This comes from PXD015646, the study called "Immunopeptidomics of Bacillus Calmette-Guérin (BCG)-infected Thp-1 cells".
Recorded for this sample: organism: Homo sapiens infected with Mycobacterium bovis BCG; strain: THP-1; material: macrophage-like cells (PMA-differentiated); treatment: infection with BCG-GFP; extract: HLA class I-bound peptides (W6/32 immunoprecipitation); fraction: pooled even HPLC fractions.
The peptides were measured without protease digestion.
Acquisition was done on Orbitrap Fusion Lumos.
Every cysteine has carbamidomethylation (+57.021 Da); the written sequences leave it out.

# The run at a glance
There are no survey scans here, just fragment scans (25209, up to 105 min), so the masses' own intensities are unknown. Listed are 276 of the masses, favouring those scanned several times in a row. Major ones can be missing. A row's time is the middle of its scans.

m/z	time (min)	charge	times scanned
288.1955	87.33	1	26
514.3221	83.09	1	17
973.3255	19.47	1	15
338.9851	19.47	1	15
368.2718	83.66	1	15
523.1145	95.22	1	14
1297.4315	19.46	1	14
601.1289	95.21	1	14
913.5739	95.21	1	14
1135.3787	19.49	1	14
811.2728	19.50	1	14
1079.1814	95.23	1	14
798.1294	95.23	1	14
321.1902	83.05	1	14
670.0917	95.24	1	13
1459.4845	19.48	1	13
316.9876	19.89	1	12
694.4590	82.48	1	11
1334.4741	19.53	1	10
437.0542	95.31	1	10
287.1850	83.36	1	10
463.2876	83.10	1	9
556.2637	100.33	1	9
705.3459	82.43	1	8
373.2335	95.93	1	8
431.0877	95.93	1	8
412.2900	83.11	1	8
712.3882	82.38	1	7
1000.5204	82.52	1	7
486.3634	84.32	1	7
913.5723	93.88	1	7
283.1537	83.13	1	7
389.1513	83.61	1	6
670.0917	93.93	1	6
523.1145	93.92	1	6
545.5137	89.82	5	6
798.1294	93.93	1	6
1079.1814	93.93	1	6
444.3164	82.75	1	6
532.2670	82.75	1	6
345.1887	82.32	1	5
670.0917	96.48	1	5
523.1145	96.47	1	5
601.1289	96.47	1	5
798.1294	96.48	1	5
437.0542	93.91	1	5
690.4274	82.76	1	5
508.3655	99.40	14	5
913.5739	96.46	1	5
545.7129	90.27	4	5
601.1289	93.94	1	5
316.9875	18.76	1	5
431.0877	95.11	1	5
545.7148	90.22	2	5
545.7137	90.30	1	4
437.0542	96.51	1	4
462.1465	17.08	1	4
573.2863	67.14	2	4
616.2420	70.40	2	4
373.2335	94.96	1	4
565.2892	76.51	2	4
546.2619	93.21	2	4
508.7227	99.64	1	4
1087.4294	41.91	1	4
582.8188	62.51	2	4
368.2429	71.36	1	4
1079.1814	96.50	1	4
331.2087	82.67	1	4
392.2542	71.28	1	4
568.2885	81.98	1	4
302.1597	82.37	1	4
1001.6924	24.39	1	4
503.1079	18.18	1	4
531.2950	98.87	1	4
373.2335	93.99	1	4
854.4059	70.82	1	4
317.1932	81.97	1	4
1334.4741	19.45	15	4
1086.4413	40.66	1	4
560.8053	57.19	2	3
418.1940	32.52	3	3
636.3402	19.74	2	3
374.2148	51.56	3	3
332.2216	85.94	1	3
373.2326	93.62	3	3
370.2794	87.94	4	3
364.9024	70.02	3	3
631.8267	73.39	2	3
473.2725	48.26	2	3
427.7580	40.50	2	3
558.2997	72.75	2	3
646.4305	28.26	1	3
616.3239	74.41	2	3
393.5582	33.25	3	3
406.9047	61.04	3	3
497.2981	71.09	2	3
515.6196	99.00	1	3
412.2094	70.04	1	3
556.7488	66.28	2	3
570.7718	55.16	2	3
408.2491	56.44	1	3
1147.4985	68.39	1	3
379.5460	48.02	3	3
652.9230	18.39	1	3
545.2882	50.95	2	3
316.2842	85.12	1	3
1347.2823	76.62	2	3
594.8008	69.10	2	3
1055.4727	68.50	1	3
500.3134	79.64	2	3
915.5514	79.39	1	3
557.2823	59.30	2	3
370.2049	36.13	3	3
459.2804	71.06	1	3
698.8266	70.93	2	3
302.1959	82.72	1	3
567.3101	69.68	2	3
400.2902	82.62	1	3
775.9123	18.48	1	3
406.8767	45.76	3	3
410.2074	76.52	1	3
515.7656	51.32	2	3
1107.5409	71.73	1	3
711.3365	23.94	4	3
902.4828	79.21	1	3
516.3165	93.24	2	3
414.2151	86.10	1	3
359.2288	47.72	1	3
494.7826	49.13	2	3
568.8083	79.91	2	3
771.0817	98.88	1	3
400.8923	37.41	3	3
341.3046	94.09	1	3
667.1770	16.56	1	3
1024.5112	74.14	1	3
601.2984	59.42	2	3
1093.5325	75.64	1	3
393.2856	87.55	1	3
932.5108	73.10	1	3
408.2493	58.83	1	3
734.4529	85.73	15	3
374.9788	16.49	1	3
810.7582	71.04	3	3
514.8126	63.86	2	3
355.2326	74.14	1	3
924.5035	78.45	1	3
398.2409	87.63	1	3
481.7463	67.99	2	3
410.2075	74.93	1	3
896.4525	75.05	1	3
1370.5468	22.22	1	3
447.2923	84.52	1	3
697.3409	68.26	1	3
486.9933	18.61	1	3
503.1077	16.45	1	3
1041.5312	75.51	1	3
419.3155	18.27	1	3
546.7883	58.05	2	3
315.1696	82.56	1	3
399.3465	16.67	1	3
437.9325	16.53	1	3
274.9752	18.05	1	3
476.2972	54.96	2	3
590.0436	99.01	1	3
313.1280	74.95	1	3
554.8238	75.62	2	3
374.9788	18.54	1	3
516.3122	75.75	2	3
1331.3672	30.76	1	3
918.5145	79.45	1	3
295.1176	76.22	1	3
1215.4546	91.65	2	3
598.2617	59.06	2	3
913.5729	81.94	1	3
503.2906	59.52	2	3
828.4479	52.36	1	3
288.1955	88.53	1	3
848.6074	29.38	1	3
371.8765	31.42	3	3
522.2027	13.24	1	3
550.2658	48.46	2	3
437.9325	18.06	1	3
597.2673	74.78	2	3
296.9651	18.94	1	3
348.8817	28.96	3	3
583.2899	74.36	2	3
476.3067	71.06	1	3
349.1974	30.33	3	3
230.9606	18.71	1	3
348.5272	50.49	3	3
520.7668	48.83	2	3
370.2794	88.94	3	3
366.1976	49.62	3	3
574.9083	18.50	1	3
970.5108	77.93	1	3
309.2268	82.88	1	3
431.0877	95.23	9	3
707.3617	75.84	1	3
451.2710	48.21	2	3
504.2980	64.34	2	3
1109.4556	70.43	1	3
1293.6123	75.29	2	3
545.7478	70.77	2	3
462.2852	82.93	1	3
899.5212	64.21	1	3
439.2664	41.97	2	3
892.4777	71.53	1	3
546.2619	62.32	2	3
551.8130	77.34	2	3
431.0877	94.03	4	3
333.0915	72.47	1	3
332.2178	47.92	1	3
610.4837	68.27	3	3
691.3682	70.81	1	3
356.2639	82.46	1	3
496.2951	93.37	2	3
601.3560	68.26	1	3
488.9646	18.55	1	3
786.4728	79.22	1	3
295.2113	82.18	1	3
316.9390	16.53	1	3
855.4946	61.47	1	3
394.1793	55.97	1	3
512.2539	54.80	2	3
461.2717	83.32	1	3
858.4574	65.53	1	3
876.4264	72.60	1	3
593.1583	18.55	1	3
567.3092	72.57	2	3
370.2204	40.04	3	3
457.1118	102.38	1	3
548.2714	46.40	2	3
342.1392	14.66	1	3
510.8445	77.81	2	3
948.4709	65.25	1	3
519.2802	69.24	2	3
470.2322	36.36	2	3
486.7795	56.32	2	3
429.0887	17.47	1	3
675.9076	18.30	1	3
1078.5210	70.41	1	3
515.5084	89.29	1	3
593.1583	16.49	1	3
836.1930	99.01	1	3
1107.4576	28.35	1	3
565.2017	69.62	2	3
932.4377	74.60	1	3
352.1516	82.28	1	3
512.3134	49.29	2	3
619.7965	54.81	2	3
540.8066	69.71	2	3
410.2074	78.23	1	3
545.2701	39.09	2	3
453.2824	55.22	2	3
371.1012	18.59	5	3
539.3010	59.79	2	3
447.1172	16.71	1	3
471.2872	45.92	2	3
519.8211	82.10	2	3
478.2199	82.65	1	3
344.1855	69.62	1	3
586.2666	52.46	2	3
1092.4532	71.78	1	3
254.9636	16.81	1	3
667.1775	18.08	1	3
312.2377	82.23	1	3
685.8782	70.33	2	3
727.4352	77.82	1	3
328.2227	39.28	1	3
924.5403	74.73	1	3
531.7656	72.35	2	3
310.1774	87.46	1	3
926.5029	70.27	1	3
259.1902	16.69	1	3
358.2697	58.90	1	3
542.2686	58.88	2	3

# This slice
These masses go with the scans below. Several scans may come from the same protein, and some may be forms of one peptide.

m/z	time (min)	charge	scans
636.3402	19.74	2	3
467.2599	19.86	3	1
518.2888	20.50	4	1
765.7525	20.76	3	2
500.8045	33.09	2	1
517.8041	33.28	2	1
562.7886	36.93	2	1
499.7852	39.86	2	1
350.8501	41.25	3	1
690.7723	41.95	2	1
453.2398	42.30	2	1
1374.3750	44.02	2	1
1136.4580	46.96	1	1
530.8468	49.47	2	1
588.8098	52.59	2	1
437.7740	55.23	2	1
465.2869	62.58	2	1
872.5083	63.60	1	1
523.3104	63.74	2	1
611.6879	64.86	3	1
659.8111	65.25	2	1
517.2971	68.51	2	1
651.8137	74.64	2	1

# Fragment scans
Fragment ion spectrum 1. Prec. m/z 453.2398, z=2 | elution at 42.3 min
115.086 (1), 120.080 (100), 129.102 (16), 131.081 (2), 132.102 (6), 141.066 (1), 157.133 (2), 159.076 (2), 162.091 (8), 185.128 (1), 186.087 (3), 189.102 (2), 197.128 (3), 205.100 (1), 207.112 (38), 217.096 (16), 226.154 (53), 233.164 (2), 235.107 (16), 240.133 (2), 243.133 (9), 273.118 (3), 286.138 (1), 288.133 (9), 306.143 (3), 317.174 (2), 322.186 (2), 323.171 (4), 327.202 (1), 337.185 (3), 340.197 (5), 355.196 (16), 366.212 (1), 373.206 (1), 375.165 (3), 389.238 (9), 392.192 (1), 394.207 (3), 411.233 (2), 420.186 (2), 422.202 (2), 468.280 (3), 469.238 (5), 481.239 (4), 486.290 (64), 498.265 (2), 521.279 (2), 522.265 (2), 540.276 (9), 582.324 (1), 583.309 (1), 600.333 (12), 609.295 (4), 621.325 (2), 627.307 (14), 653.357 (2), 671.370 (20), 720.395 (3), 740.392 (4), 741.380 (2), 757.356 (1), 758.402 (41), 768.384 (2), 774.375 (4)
Potential peptides: {"FSANPKEL": "99%"}
Interpreted peaks:
m/z 132.102: y1
m/z 389.238: y3
m/z 486.290: y4
m/z 600.333: y5
m/z 671.370: y6
m/z 758.402: y7
m/z 235.107: b2
m/z 306.143: b3
m/z 420.186: b4
m/z 323.171: b6++
m/z 774.375: b7
m/z 243.133: y2-H2O
m/z 468.280: y4-H2O
m/z 582.324: y5-H2O
m/z 583.309: y5-NH3
m/z 653.357: y6-H2O
m/z 740.392: y7-H2O
m/z 741.380: y7-NH3
m/z 217.096: b2-H2O
m/z 288.133: b3-H2O
m/z 757.356: b7-NH3
m/z 207.112: a2
m/z 392.192: a4
m/z 131.081: int(SA-CO)
m/z 141.066: int(SA-H2O)
m/z 159.076: int(SA)
m/z 186.087: int(AN)
m/z 226.154: int(PK)
m/z 273.118: int(SAN)
m/z 337.185: int(PKE-H2O)
m/z 340.197: int(NPK)
m/z 355.196: int(PKE)
m/z 411.233: int(ANPK)
m/z 469.238: int(NPKE)
m/z 120.080: immonium F

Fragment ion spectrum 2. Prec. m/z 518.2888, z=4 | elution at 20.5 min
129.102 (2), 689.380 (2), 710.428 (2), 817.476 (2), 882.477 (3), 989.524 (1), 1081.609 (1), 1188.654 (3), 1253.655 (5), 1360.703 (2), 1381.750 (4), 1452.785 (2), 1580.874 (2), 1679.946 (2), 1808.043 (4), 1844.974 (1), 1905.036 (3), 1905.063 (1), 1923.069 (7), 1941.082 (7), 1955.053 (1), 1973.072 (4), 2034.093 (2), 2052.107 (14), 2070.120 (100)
Potential peptides: {"PKRKAEGDAKGDKAKVKDE": "99%"}
Interpreted peaks:
m/z 689.380: y6
m/z 817.476: y7
m/z 989.524: y9
m/z 1188.654: y11
m/z 1360.703: y13
m/z 1844.974: y17
m/z 1973.072: y18
m/z 710.428: b6
m/z 882.477: b8
m/z 1081.609: b10
m/z 1253.655: b12
m/z 1381.750: b13
m/z 1452.785: b14
m/z 1580.874: b15
m/z 1679.946: b16
m/z 1808.043: b17
m/z 1923.069: b18
m/z 1955.053: y18-H2O
m/z 1905.063: b18-H2O
m/z 2070.120: prec

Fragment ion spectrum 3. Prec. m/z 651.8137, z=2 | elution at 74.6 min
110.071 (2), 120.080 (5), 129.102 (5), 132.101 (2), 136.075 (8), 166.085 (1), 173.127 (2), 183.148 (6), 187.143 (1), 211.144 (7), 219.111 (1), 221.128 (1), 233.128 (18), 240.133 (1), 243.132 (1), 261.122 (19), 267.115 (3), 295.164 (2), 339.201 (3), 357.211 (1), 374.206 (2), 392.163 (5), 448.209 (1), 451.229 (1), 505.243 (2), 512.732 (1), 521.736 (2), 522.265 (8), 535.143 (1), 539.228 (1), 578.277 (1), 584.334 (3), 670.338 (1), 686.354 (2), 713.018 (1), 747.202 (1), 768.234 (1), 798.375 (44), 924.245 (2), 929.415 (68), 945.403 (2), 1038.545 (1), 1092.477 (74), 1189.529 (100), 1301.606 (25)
Potential peptides: {"IPYMFEAREF": "99%"}
Interpreted peaks:
m/z 166.085: y1
m/z 451.229: y3
m/z 522.265: y4
m/z 798.375: y6
m/z 929.415: y7
m/z 1092.477: y8
m/z 1189.529: y9
m/z 211.144: b2
m/z 374.206: b3
m/z 505.243: b4
m/z 183.148: a2
m/z 233.128: int(PY-CO)
m/z 261.122: int(PY)
m/z 392.163: int(PYM)
m/z 539.228: int(PYMF)
m/z 120.080: immonium F
m/z 136.075: immonium Y

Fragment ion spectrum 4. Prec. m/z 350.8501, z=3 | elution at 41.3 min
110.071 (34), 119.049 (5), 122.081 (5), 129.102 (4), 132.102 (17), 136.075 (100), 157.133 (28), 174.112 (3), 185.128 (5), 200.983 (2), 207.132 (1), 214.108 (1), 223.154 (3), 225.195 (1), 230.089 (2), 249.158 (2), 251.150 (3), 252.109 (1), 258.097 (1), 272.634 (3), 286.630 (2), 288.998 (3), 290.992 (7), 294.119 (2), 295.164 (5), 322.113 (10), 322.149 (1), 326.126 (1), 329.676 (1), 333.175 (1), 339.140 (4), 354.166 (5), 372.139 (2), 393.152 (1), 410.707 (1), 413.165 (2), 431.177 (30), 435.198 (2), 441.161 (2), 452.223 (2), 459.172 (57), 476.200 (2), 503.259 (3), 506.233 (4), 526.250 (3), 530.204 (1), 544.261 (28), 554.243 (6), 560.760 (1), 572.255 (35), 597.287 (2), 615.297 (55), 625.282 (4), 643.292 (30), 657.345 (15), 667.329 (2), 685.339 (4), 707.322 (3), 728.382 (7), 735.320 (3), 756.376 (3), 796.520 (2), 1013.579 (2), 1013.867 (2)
Potential peptides: {"DLDDLAILY": "99%"}
Interpreted peaks:
m/z 295.164: y2
m/z 459.172: b4
m/z 572.255: b5
m/z 643.292: b6
m/z 756.376: b7
m/z 441.161: b4-H2O
m/z 554.243: b5-H2O
m/z 625.282: b6-H2O
m/z 431.177: a4
m/z 544.261: a5
m/z 615.297: a6
m/z 728.382: a7
m/z 157.133: int(LA-CO)
m/z 185.128: int(LA)
m/z 136.075: immonium Y

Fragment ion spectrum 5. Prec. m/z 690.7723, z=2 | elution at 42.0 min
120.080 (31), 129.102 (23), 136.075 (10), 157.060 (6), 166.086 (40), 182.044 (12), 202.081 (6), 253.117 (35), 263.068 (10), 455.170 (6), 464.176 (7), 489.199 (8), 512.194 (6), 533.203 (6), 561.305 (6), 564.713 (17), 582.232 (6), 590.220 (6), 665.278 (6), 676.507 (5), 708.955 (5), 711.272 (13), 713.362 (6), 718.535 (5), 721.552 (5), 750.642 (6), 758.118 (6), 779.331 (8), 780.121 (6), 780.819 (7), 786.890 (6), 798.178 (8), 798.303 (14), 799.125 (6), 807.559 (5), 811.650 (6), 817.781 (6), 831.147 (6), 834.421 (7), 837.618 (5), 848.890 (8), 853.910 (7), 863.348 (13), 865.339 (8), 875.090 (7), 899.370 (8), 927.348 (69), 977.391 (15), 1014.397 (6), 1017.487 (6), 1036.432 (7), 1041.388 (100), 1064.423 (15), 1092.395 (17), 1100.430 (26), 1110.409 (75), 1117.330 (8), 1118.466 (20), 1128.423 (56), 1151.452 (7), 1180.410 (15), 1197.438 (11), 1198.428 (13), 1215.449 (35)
Potential peptides: {"DM[+15.9949]YRESENSSF": "99%"}
Interpreted peaks:
m/z 166.086: y1
m/z 253.117: y2
m/z 1118.466: y9
m/z 263.068: b2
m/z 582.232: b4
m/z 711.272: b5
m/z 798.303: b6
m/z 927.348: b7
m/z 464.176: b7++
m/z 1041.388: b8
m/z 1128.423: b9
m/z 564.713: b9++
m/z 1215.449: b10
m/z 863.348: b7-CH4SO
m/z 455.170: b7-H2O++
m/z 977.391: b8-CH4SO
m/z 512.194: b8-H2O++
m/z 1064.423: b9-CH4SO
m/z 1110.409: b9-H2O
m/z 1151.452: b10-CH4SO
m/z 1197.438: b10-H2O
m/z 1198.428: b10-NH3
m/z 1100.430: a9
m/z 202.081: int(NS)
m/z 120.080: immonium F
m/z 136.075: immonium Y

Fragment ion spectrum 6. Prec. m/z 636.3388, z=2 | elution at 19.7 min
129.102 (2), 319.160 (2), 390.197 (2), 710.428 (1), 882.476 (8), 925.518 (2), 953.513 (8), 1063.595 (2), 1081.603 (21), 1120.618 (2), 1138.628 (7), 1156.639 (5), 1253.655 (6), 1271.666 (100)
Against scan 2, the neutral mass is about 798.46 Da lighter. Recurring here: scan 2's b6, b8 and b10. Moved by the same mass: that scan's y11 to 390.197 (y4 here).
Potential peptides: {"PKRKAEGDAKGD": "90%"}
Interpreted peaks:
m/z 319.160: y3
m/z 390.197: y4
m/z 710.428: b6
m/z 882.476: b8
m/z 953.513: b9
m/z 1081.603: b10
m/z 1138.628: b11
m/z 1063.595: b10-H2O
m/z 1120.618: b11-H2O
m/z 925.518: a9
m/z 1271.666: prec

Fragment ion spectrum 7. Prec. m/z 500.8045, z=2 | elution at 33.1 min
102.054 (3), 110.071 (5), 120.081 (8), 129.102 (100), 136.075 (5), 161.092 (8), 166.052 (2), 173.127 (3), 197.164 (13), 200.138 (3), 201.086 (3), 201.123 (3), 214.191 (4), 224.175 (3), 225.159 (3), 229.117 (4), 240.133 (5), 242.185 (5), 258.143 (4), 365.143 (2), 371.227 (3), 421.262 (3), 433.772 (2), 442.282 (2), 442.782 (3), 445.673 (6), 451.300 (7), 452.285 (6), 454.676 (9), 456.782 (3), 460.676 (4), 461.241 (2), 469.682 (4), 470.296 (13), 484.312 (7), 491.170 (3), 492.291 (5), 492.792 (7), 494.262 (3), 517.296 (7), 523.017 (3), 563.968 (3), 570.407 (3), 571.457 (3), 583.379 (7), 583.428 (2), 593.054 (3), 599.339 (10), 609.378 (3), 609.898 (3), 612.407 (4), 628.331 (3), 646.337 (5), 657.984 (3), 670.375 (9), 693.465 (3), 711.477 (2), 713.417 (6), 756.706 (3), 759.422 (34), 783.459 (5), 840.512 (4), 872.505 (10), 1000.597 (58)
Potential peptides: {"KILEKVEAA": "99%"}
Interpreted peaks:
m/z 161.092: y2
m/z 517.296: y5
m/z 646.337: y6
m/z 759.422: y7
m/z 872.505: y8
m/z 242.185: b2
m/z 484.312: b4
m/z 612.407: b5
m/z 711.477: b6
m/z 840.512: b7
m/z 628.331: y6-H2O
m/z 224.175: b2-H2O
m/z 225.159: b2-NH3
m/z 693.465: b6-H2O
m/z 214.191: a2
m/z 492.291: prec-NH3++
m/z 1000.597: prec
m/z 371.227: int(LEK)
m/z 470.296: int(LEKV)
m/z 102.054: immonium E

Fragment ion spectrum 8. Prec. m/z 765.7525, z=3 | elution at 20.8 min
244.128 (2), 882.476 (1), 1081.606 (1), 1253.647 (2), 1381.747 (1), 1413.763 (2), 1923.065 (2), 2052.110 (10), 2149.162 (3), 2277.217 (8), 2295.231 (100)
Against scan 2, the neutral mass is about 225.11 Da heavier. Recurring here: scan 2's b8, b10, b12, b13 and b18. Shifted by that mass: that scan's y11 to 1413.763 (y13 here).
Potential peptides: {"PKRKAEGDAKGDKAKVKDEPQ": "90%"}
Interpreted peaks:
m/z 244.128: y2
m/z 1413.763: y13
m/z 882.476: b8
m/z 1081.606: b10
m/z 1253.647: b12
m/z 1381.747: b13
m/z 1923.065: b18
m/z 2052.110: b19
m/z 2149.162: b20
m/z 2295.231: prec

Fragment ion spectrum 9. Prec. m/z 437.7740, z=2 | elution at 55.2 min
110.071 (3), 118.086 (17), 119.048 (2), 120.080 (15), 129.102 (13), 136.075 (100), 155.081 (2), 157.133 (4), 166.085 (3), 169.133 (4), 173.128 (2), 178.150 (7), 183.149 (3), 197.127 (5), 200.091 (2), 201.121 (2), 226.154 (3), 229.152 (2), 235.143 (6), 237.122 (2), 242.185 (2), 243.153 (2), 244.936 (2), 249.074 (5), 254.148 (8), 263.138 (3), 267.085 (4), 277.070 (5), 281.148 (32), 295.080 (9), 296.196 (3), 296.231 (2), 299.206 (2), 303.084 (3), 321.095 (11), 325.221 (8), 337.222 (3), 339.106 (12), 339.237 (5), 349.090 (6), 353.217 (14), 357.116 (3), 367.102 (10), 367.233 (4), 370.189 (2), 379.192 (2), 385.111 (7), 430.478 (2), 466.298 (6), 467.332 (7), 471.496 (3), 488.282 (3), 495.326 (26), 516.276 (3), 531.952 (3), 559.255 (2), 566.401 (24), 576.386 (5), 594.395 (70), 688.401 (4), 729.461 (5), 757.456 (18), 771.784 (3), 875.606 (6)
Potential peptides: {"KLGPVVYV": "85%", "another sequence or form": "15%"}
Interpreted peaks:
m/z 118.086: y1
m/z 281.148: y2
m/z 242.185: b2
m/z 299.206: b3
m/z 495.326: b5
m/z 594.395: b6
m/z 757.456: b7
m/z 263.138: y2-H2O
m/z 576.386: b6-H2O
m/z 467.332: a5
m/z 566.401: a6
m/z 729.461: a7
m/z 155.081: int(GP)
m/z 169.133: int(PV-CO)
m/z 197.127: int(PV)
m/z 254.148: int(GPV)
m/z 296.196: int(PVV)
m/z 353.217: int(GPVV)
m/z 367.233: int(LGPV)
m/z 136.075: immonium Y

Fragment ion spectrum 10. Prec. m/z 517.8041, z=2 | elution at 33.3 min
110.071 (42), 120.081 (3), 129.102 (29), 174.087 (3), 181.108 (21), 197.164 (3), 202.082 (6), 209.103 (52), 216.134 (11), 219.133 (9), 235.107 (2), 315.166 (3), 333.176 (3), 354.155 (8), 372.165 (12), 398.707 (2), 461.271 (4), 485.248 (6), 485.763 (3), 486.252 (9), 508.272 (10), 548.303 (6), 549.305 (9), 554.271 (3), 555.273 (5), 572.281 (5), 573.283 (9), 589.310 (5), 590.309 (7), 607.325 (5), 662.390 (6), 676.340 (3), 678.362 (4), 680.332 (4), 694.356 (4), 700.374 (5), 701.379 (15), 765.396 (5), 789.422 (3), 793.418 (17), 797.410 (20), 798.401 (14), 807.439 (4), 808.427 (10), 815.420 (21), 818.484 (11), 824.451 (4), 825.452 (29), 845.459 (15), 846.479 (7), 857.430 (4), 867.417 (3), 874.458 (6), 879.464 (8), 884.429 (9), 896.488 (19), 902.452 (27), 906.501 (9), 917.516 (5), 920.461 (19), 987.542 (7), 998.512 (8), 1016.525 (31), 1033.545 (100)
Potential peptides: {"KILEQPHAV": "90%"}
Interpreted peaks:
m/z 680.332: y6
m/z 793.418: y7
m/z 906.501: y8
m/z 846.479: b7
m/z 917.516: b8
m/z 818.484: a7
m/z 110.071: immonium H

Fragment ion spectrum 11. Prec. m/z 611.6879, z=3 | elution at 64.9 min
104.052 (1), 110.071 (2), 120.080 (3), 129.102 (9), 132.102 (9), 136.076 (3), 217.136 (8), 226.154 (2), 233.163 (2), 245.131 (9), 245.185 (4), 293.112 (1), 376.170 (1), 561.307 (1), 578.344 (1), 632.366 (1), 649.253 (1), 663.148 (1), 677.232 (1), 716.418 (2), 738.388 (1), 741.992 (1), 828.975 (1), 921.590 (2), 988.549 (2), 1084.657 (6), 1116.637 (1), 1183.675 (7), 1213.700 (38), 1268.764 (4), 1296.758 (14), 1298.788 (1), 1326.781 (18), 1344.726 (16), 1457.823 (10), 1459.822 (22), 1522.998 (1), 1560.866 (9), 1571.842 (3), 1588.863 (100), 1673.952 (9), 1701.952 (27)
Potential peptides: no reliable match

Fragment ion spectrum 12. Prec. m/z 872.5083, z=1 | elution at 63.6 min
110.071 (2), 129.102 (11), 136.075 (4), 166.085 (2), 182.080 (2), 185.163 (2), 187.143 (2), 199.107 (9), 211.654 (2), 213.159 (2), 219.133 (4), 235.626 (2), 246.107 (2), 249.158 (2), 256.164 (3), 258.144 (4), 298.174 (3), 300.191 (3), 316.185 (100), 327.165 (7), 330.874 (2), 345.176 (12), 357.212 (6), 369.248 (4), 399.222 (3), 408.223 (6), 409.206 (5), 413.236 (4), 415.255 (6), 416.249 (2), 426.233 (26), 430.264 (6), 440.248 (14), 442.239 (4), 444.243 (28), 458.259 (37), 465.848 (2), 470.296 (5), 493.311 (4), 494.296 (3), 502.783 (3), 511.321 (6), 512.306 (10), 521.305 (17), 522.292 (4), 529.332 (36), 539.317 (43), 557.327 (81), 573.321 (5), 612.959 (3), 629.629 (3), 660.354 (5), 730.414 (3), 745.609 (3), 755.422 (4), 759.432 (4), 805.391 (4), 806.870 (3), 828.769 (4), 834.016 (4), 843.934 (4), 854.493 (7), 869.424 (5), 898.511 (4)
Potential peptides: {"VLSTGVPTV": "85%", "LVSGLSPTV": "5%"}
The fragments do not clearly separate these candidates.
Interpreted peaks, assuming the first:
m/z 219.133: y2
m/z 316.185: y3
m/z 415.255: y4
m/z 573.321: y6
m/z 660.354: y7
m/z 213.159: b2
m/z 300.191: b3
m/z 458.259: b5
m/z 557.327: b6
m/z 755.422: b8
m/z 298.174: y3-H2O
m/z 440.248: b5-H2O
m/z 539.317: b6-H2O
m/z 185.163: a2
m/z 430.264: a5
m/z 529.332: a6
m/z 854.493: prec-H2O
m/z 199.107: int(PT)
m/z 246.107: int(STG)
m/z 258.144: int(TGV)
m/z 345.176: int(STGV)

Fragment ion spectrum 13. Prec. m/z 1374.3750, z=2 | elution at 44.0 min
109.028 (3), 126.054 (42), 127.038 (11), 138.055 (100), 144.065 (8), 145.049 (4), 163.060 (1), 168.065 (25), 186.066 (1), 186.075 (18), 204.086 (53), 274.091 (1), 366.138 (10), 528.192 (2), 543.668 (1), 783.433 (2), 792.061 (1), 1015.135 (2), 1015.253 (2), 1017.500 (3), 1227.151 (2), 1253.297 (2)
Potential peptides: none found

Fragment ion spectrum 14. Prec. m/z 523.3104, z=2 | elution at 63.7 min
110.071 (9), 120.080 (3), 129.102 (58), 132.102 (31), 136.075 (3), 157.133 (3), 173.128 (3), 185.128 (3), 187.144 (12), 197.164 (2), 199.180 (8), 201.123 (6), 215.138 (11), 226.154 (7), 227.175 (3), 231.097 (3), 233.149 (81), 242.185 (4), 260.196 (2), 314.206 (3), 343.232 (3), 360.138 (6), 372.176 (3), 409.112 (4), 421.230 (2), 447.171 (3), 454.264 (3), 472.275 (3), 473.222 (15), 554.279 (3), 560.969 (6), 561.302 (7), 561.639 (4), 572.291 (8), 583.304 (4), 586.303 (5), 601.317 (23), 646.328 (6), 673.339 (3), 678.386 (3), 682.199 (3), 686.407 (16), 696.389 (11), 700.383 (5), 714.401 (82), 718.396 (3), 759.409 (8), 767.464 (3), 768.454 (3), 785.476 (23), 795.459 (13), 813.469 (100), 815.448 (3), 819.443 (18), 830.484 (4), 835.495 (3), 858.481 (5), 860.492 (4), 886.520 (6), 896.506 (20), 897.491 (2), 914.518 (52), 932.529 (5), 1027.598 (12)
Potential peptides: unassigned

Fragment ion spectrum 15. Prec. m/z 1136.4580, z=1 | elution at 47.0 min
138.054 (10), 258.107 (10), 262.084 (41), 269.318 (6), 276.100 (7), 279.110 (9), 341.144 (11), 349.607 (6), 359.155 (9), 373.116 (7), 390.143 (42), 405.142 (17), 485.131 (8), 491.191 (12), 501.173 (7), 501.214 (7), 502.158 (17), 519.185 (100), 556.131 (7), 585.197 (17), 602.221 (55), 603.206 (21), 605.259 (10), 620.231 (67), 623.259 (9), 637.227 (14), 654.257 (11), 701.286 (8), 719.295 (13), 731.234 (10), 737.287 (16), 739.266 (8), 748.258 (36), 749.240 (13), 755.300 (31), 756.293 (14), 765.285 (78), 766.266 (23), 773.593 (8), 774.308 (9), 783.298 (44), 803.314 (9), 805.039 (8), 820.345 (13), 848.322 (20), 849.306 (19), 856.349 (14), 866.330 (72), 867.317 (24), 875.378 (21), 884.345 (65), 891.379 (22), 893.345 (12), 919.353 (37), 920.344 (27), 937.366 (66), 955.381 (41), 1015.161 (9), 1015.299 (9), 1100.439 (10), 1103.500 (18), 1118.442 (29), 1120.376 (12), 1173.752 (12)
Potential peptides: {"NM[+15.9949]QETYTAY": "99%"}
Interpreted peaks:
m/z 875.378: y7
m/z 262.084: b2
m/z 390.143: b3
m/z 519.185: b4
m/z 620.231: b5
m/z 783.298: b6
m/z 884.345: b7
m/z 955.381: b8
m/z 501.173: b4-H2O
m/z 502.158: b4-NH3
m/z 602.221: b5-H2O
m/z 603.206: b5-NH3
m/z 719.295: b6-CH4SO
m/z 765.285: b6-H2O
m/z 766.266: b6-NH3
m/z 820.345: b7-CH4SO
m/z 866.330: b7-H2O
m/z 867.317: b7-NH3
m/z 891.379: b8-CH4SO
m/z 937.366: b8-H2O
m/z 491.191: a4
m/z 755.300: a6
m/z 856.349: a7
m/z 1118.442: prec-H2O
m/z 258.107: int(QE)
m/z 276.100: int(M[+15.9949]Q)
m/z 341.144: int(QET-H2O)
m/z 359.155: int(QET)
m/z 405.142: int(M[+15.9949]QE)

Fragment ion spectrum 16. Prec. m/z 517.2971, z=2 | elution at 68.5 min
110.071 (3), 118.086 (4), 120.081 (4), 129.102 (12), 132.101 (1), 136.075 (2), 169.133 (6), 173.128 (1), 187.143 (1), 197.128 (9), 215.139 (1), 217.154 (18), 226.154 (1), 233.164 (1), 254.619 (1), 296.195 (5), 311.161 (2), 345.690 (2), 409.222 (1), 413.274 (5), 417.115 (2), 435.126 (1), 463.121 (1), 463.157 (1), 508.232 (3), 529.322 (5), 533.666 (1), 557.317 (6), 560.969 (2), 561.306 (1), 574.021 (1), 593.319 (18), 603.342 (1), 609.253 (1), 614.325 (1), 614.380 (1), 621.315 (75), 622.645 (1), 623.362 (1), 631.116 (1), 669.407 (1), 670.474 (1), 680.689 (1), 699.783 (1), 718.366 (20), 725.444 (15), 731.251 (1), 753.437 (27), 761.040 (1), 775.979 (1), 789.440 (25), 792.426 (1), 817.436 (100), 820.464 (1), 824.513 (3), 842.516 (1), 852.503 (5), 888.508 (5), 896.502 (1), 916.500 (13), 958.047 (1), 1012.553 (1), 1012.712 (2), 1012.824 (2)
Potential peptides: {"RM[+15.9949]FGIPVVV": "90%"}
Interpreted peaks:
m/z 118.086: y1
m/z 217.154: y2
m/z 413.274: y4
m/z 508.232: b4
m/z 254.619: b4++
m/z 621.315: b5
m/z 311.161: b5++
m/z 718.366: b6
m/z 817.436: b7
m/z 409.222: b7++
m/z 916.500: b8
m/z 557.317: b5-CH4SO
m/z 753.437: b7-CH4SO
m/z 852.503: b8-CH4SO
m/z 593.319: a5
m/z 789.440: a7
m/z 888.508: a8
m/z 169.133: int(PV-CO)
m/z 197.128: int(PV)
m/z 296.195: int(PVV)
m/z 120.081: immonium F

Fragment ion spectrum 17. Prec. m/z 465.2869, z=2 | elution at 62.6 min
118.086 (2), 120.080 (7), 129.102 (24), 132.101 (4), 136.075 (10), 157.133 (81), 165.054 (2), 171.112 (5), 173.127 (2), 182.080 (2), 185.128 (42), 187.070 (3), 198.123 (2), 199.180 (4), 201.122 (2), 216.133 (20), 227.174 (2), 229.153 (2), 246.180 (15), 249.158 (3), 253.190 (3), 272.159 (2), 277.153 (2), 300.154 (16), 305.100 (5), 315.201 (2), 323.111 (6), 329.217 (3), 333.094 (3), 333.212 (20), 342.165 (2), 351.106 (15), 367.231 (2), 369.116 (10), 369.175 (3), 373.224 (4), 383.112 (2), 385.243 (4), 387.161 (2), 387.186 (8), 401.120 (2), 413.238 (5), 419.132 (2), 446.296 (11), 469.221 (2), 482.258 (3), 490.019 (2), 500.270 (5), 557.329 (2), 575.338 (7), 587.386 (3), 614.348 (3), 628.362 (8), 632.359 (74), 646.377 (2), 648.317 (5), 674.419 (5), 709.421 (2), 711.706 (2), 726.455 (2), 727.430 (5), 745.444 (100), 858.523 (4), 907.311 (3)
Potential peptides: {"ALLGELSKV": "99%"}
Interpreted peaks:
m/z 118.086: y1
m/z 246.180: y2
m/z 333.212: y3
m/z 446.296: y4
m/z 575.338: y5
m/z 632.359: y6
m/z 745.444: y7
m/z 373.224: y7++
m/z 858.523: y8
m/z 185.128: b2
m/z 229.153: y2-NH3
m/z 315.201: y3-H2O
m/z 557.329: y5-H2O
m/z 614.348: y6-H2O
m/z 727.430: y7-H2O
m/z 157.133: a2
m/z 171.112: int(LG)
m/z 173.127: int(LS-CO)
m/z 187.070: int(GE)
m/z 198.123: int(SK-H2O)
m/z 199.180: int(LL-CO)
m/z 201.122: int(LS)
m/z 216.133: int(SK)
m/z 227.174: int(LL)
m/z 300.154: int(LGE)
m/z 329.217: int(LSK)
m/z 387.186: int(GELS)
m/z 413.238: int(LLGE)

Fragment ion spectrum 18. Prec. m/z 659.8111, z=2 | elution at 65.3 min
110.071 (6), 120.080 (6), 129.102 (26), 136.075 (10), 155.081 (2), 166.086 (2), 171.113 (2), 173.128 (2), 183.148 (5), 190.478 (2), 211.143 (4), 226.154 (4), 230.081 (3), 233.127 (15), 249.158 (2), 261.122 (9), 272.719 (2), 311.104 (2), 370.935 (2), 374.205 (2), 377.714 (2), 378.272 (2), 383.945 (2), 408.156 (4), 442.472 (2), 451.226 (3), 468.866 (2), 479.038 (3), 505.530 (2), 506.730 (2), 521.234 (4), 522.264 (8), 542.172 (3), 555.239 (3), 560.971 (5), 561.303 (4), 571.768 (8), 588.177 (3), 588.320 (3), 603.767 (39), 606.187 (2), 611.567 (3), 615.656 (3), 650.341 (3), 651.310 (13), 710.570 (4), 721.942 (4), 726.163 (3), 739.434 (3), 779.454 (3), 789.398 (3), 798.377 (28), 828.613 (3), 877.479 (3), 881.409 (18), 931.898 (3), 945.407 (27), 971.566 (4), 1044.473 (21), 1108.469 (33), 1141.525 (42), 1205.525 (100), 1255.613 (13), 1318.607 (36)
Relative to scan 3, this peptide measures about 15.99 Da heavier. The peaks in common include scan 3's b2, b3, y1, y3, y4 and y6. Moved by the same mass: scan 3's y7 to 945.407, y8 to 1108.469, y9 to 1205.525.
Potential peptides: {"IPYM[+15.9949]FEAREF": "99%"}
Interpreted peaks:
m/z 166.086: y1
m/z 451.226: y3
m/z 522.264: y4
m/z 651.310: y5
m/z 798.377: y6
m/z 945.407: y7
m/z 1108.469: y8
m/z 1205.525: y9
m/z 211.143: b2
m/z 374.205: b3
m/z 881.409: y7-CH4SO
m/z 1044.473: y8-CH4SO
m/z 1141.525: y9-CH4SO
m/z 183.148: a2
m/z 1318.607: prec
m/z 233.127: int(PY-CO)
m/z 261.122: int(PY)
m/z 311.104: int(YM[+15.9949])
m/z 408.156: int(PYM[+15.9949])
m/z 120.080: immonium F
m/z 136.075: immonium Y

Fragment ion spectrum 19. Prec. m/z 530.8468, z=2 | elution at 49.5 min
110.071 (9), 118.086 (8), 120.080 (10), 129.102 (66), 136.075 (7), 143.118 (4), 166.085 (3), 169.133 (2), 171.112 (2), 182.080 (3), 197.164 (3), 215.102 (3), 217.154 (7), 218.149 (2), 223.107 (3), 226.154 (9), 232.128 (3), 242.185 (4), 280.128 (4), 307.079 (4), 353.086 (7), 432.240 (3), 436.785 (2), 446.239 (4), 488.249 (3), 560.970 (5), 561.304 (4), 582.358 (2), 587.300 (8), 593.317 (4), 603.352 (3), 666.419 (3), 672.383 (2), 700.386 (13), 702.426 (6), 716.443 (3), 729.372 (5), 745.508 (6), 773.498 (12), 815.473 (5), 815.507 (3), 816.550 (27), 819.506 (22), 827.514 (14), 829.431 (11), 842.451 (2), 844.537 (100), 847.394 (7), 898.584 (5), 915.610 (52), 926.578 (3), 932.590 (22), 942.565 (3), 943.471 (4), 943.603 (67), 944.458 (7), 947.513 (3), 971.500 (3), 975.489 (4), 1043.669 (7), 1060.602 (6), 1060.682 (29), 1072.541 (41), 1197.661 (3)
Potential peptides: {"KLVRLYAVV": "99%"}
Interpreted peaks:
m/z 118.086: y1
m/z 217.154: y2
m/z 819.506: y7
m/z 932.590: y8
m/z 242.185: b2
m/z 773.498: b6
m/z 844.537: b7
m/z 943.603: b8
m/z 827.514: b7-NH3
m/z 926.578: b8-NH3
m/z 745.508: a6
m/z 915.610: a8
m/z 1060.682: prec
m/z 136.075: immonium Y

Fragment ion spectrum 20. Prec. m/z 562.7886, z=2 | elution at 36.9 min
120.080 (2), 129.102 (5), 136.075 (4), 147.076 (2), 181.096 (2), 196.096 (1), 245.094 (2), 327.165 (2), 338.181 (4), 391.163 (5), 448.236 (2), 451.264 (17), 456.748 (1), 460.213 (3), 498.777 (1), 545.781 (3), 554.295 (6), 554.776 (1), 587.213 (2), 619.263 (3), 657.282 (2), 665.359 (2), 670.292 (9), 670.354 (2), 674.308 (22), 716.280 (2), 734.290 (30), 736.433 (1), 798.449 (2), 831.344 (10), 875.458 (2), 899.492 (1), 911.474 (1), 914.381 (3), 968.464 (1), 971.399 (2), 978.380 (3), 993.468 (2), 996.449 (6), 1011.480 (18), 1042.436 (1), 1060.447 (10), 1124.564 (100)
Potential peptides: {"RTSDVDYRL": "95%"}
Interpreted peaks:
m/z 451.264: y3
m/z 665.359: y5
m/z 968.464: y8
m/z 460.213: b4
m/z 674.308: b6
m/z 993.468: b8
m/z 657.282: b6-NH3
m/z 1124.564: prec
m/z 136.075: immonium Y

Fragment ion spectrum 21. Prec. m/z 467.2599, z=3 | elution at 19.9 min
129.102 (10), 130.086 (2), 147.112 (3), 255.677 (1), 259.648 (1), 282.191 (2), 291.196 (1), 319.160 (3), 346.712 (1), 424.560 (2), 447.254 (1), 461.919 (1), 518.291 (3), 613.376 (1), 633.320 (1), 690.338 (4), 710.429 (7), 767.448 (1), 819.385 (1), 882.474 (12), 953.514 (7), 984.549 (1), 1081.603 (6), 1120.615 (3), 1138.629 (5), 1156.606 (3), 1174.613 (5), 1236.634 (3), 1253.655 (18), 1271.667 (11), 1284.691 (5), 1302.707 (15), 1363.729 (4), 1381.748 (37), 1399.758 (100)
Compared with scan 6, this peptide measures about 128.09 Da heavier. The peaks in common include scan 6's b6, b8, b9, b10 and b11. Shifted by that mass: that scan's y3 to 447.254 (y4 here), y4 to 518.291 (y5 here).
Potential peptides: {"PKRKAEGDAKGDK": "99%"}
Interpreted peaks:
m/z 147.112: y1
m/z 319.160: y3
m/z 447.254: y4
m/z 518.291: y5
m/z 259.648: y5++
m/z 633.320: y6
m/z 690.338: y7
m/z 819.385: y8
m/z 1174.613: y11
m/z 1302.707: y12
m/z 255.677: b4++
m/z 291.196: b5++
m/z 710.429: b6
m/z 767.448: b7
m/z 882.474: b8
m/z 953.514: b9
m/z 1081.603: b10
m/z 1138.629: b11
m/z 1253.655: b12
m/z 129.102: y1-H2O
m/z 130.086: y1-NH3
m/z 1156.606: y11-H2O
m/z 1284.691: y12-H2O
m/z 282.191: b5-H2O++
m/z 346.712: b6-H2O++
m/z 1120.615: b11-H2O
m/z 1236.634: b12-NH3
m/z 1399.758: prec

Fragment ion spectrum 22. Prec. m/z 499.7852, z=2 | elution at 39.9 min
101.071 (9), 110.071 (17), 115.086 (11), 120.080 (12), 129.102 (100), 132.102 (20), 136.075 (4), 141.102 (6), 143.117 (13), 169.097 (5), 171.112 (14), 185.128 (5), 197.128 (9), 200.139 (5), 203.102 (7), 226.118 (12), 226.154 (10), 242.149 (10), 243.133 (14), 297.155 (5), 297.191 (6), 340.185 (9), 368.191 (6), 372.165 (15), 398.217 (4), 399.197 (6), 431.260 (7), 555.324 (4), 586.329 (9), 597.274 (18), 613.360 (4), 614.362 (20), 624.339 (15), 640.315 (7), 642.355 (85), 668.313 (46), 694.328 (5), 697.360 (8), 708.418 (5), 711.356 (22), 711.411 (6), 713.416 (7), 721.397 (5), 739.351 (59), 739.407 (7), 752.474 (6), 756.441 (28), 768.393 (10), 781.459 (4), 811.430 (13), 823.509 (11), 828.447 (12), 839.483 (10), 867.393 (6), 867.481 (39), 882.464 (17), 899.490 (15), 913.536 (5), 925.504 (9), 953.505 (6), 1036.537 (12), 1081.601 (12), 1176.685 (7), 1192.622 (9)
Potential peptides: {"VAVRESPQL": "99%"}
Interpreted peaks:
m/z 132.102: y1
m/z 828.447: y7
m/z 899.490: y8
m/z 171.112: b2
m/z 555.324: b5
m/z 642.355: b6
m/z 739.407: b7
m/z 242.149: y2-H2O
m/z 243.133: y2-NH3
m/z 340.185: y3-NH3
m/z 811.430: y7-NH3
m/z 882.464: y8-NH3
m/z 624.339: b6-H2O
m/z 721.397: b7-H2O
m/z 143.117: a2
m/z 614.362: a6
m/z 711.411: a7
m/z 101.071: immonium Q

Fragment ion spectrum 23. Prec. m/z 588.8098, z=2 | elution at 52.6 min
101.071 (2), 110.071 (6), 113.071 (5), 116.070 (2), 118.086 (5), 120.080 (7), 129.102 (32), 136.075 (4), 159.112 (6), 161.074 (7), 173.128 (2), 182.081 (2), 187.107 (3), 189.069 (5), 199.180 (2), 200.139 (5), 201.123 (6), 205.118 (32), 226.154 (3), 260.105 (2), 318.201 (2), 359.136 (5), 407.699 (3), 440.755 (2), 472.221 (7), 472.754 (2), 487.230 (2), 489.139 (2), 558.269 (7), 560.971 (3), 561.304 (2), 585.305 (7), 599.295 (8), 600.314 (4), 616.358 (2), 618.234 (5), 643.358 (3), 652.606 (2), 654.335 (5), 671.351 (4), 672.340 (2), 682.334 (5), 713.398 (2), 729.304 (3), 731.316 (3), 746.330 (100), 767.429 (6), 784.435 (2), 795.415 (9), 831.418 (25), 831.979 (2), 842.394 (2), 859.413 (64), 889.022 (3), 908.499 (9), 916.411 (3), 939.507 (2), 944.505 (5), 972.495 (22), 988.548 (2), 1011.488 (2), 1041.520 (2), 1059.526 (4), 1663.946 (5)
Potential peptides: {"GMAKPNM[+15.9949]IISV": "99%"}
Interpreted peaks:
m/z 118.086: y1
m/z 205.118: y2
m/z 318.201: y3
m/z 988.548: y9
m/z 189.069: b2
m/z 260.105: b3
m/z 599.295: b6
m/z 746.330: b7
m/z 859.413: b8
m/z 972.495: b9
m/z 1059.526: b10
m/z 187.107: y2-H2O
m/z 682.334: b7-CH4SO
m/z 729.304: b7-NH3
m/z 795.415: b8-CH4SO
m/z 842.394: b8-NH3
m/z 908.499: b9-CH4SO
m/z 1041.520: b10-H2O
m/z 161.074: a2
m/z 831.418: a8
m/z 944.505: a9
m/z 173.128: int(IS-CO)
m/z 200.139: int(AK)
m/z 201.123: int(IS)
m/z 226.154: int(KP)
m/z 359.136: int(PNM[+15.9949])
m/z 472.221: int(PNM[+15.9949]I)
m/z 487.230: int(KPNM[+15.9949])
m/z 585.305: int(PNM[+15.9949]II)
m/z 672.340: int(PNM[+15.9949]IIS)

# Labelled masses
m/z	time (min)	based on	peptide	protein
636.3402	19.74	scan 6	PKRKAEGDAKGD	HMGN2
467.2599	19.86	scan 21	PKRKAEGDAKGDK	HMGN2
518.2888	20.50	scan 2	PKRKAEGDAKGDKAKVKDE	HMGN2
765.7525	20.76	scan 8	PKRKAEGDAKGDKAKVKDEPQ	HMGN2
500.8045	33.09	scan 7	KILEKVEAA	CYLD
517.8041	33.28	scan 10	KILEQPHAV	CYLD
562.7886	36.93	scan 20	RTSDVDYRL	TNKS
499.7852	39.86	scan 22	VAVRESPQL	NUP205
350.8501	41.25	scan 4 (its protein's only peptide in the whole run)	DLDDLAILY	FGGY (rests on one peptide)
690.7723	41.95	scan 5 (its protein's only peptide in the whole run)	DM[+15.9949]YRESENSSF	ARID5B (rests on one peptide)
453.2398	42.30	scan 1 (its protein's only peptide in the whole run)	FSANPKEL	RGS1 (rests on one peptide)
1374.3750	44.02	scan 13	unlabelled	-
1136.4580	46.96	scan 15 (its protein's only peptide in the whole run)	NM[+15.9949]QETYTAY	SNX4 (rests on one peptide)
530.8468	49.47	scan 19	KLVRLYAVV	LYN
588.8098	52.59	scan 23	GMAKPNM[+15.9949]IISV	FABP4
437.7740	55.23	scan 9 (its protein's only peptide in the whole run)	KLGPVVYV	MARCHF5 (rests on one peptide)
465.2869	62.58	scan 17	ALLGELSKV	ABCC6
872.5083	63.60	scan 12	VLSTGVPTV	-
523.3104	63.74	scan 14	unlabelled	-
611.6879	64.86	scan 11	unlabelled	-
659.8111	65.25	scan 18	IPYM[+15.9949]FEAREF	SND1
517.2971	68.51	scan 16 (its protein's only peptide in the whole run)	RM[+15.9949]FGIPVVV	MTHFD1 (rests on one peptide)
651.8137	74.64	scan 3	IPYMFEAREF	SND1

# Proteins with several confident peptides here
- Scans 2, 6, 8 and 21: 4 peptides of Non-histone chromosomal protein HMG-17 (HMGN2, P05204, Homo sapiens). These scans cover residues 2-22 of its 90 residues.
- Scans 7 and 10: 2 peptides of Ubiquitin carboxyl-terminal hydrolase CYLD (CYLD, Q9NQC7, Homo sapiens). These scans cover residues 73-81 and 664-672 of its 956 residues.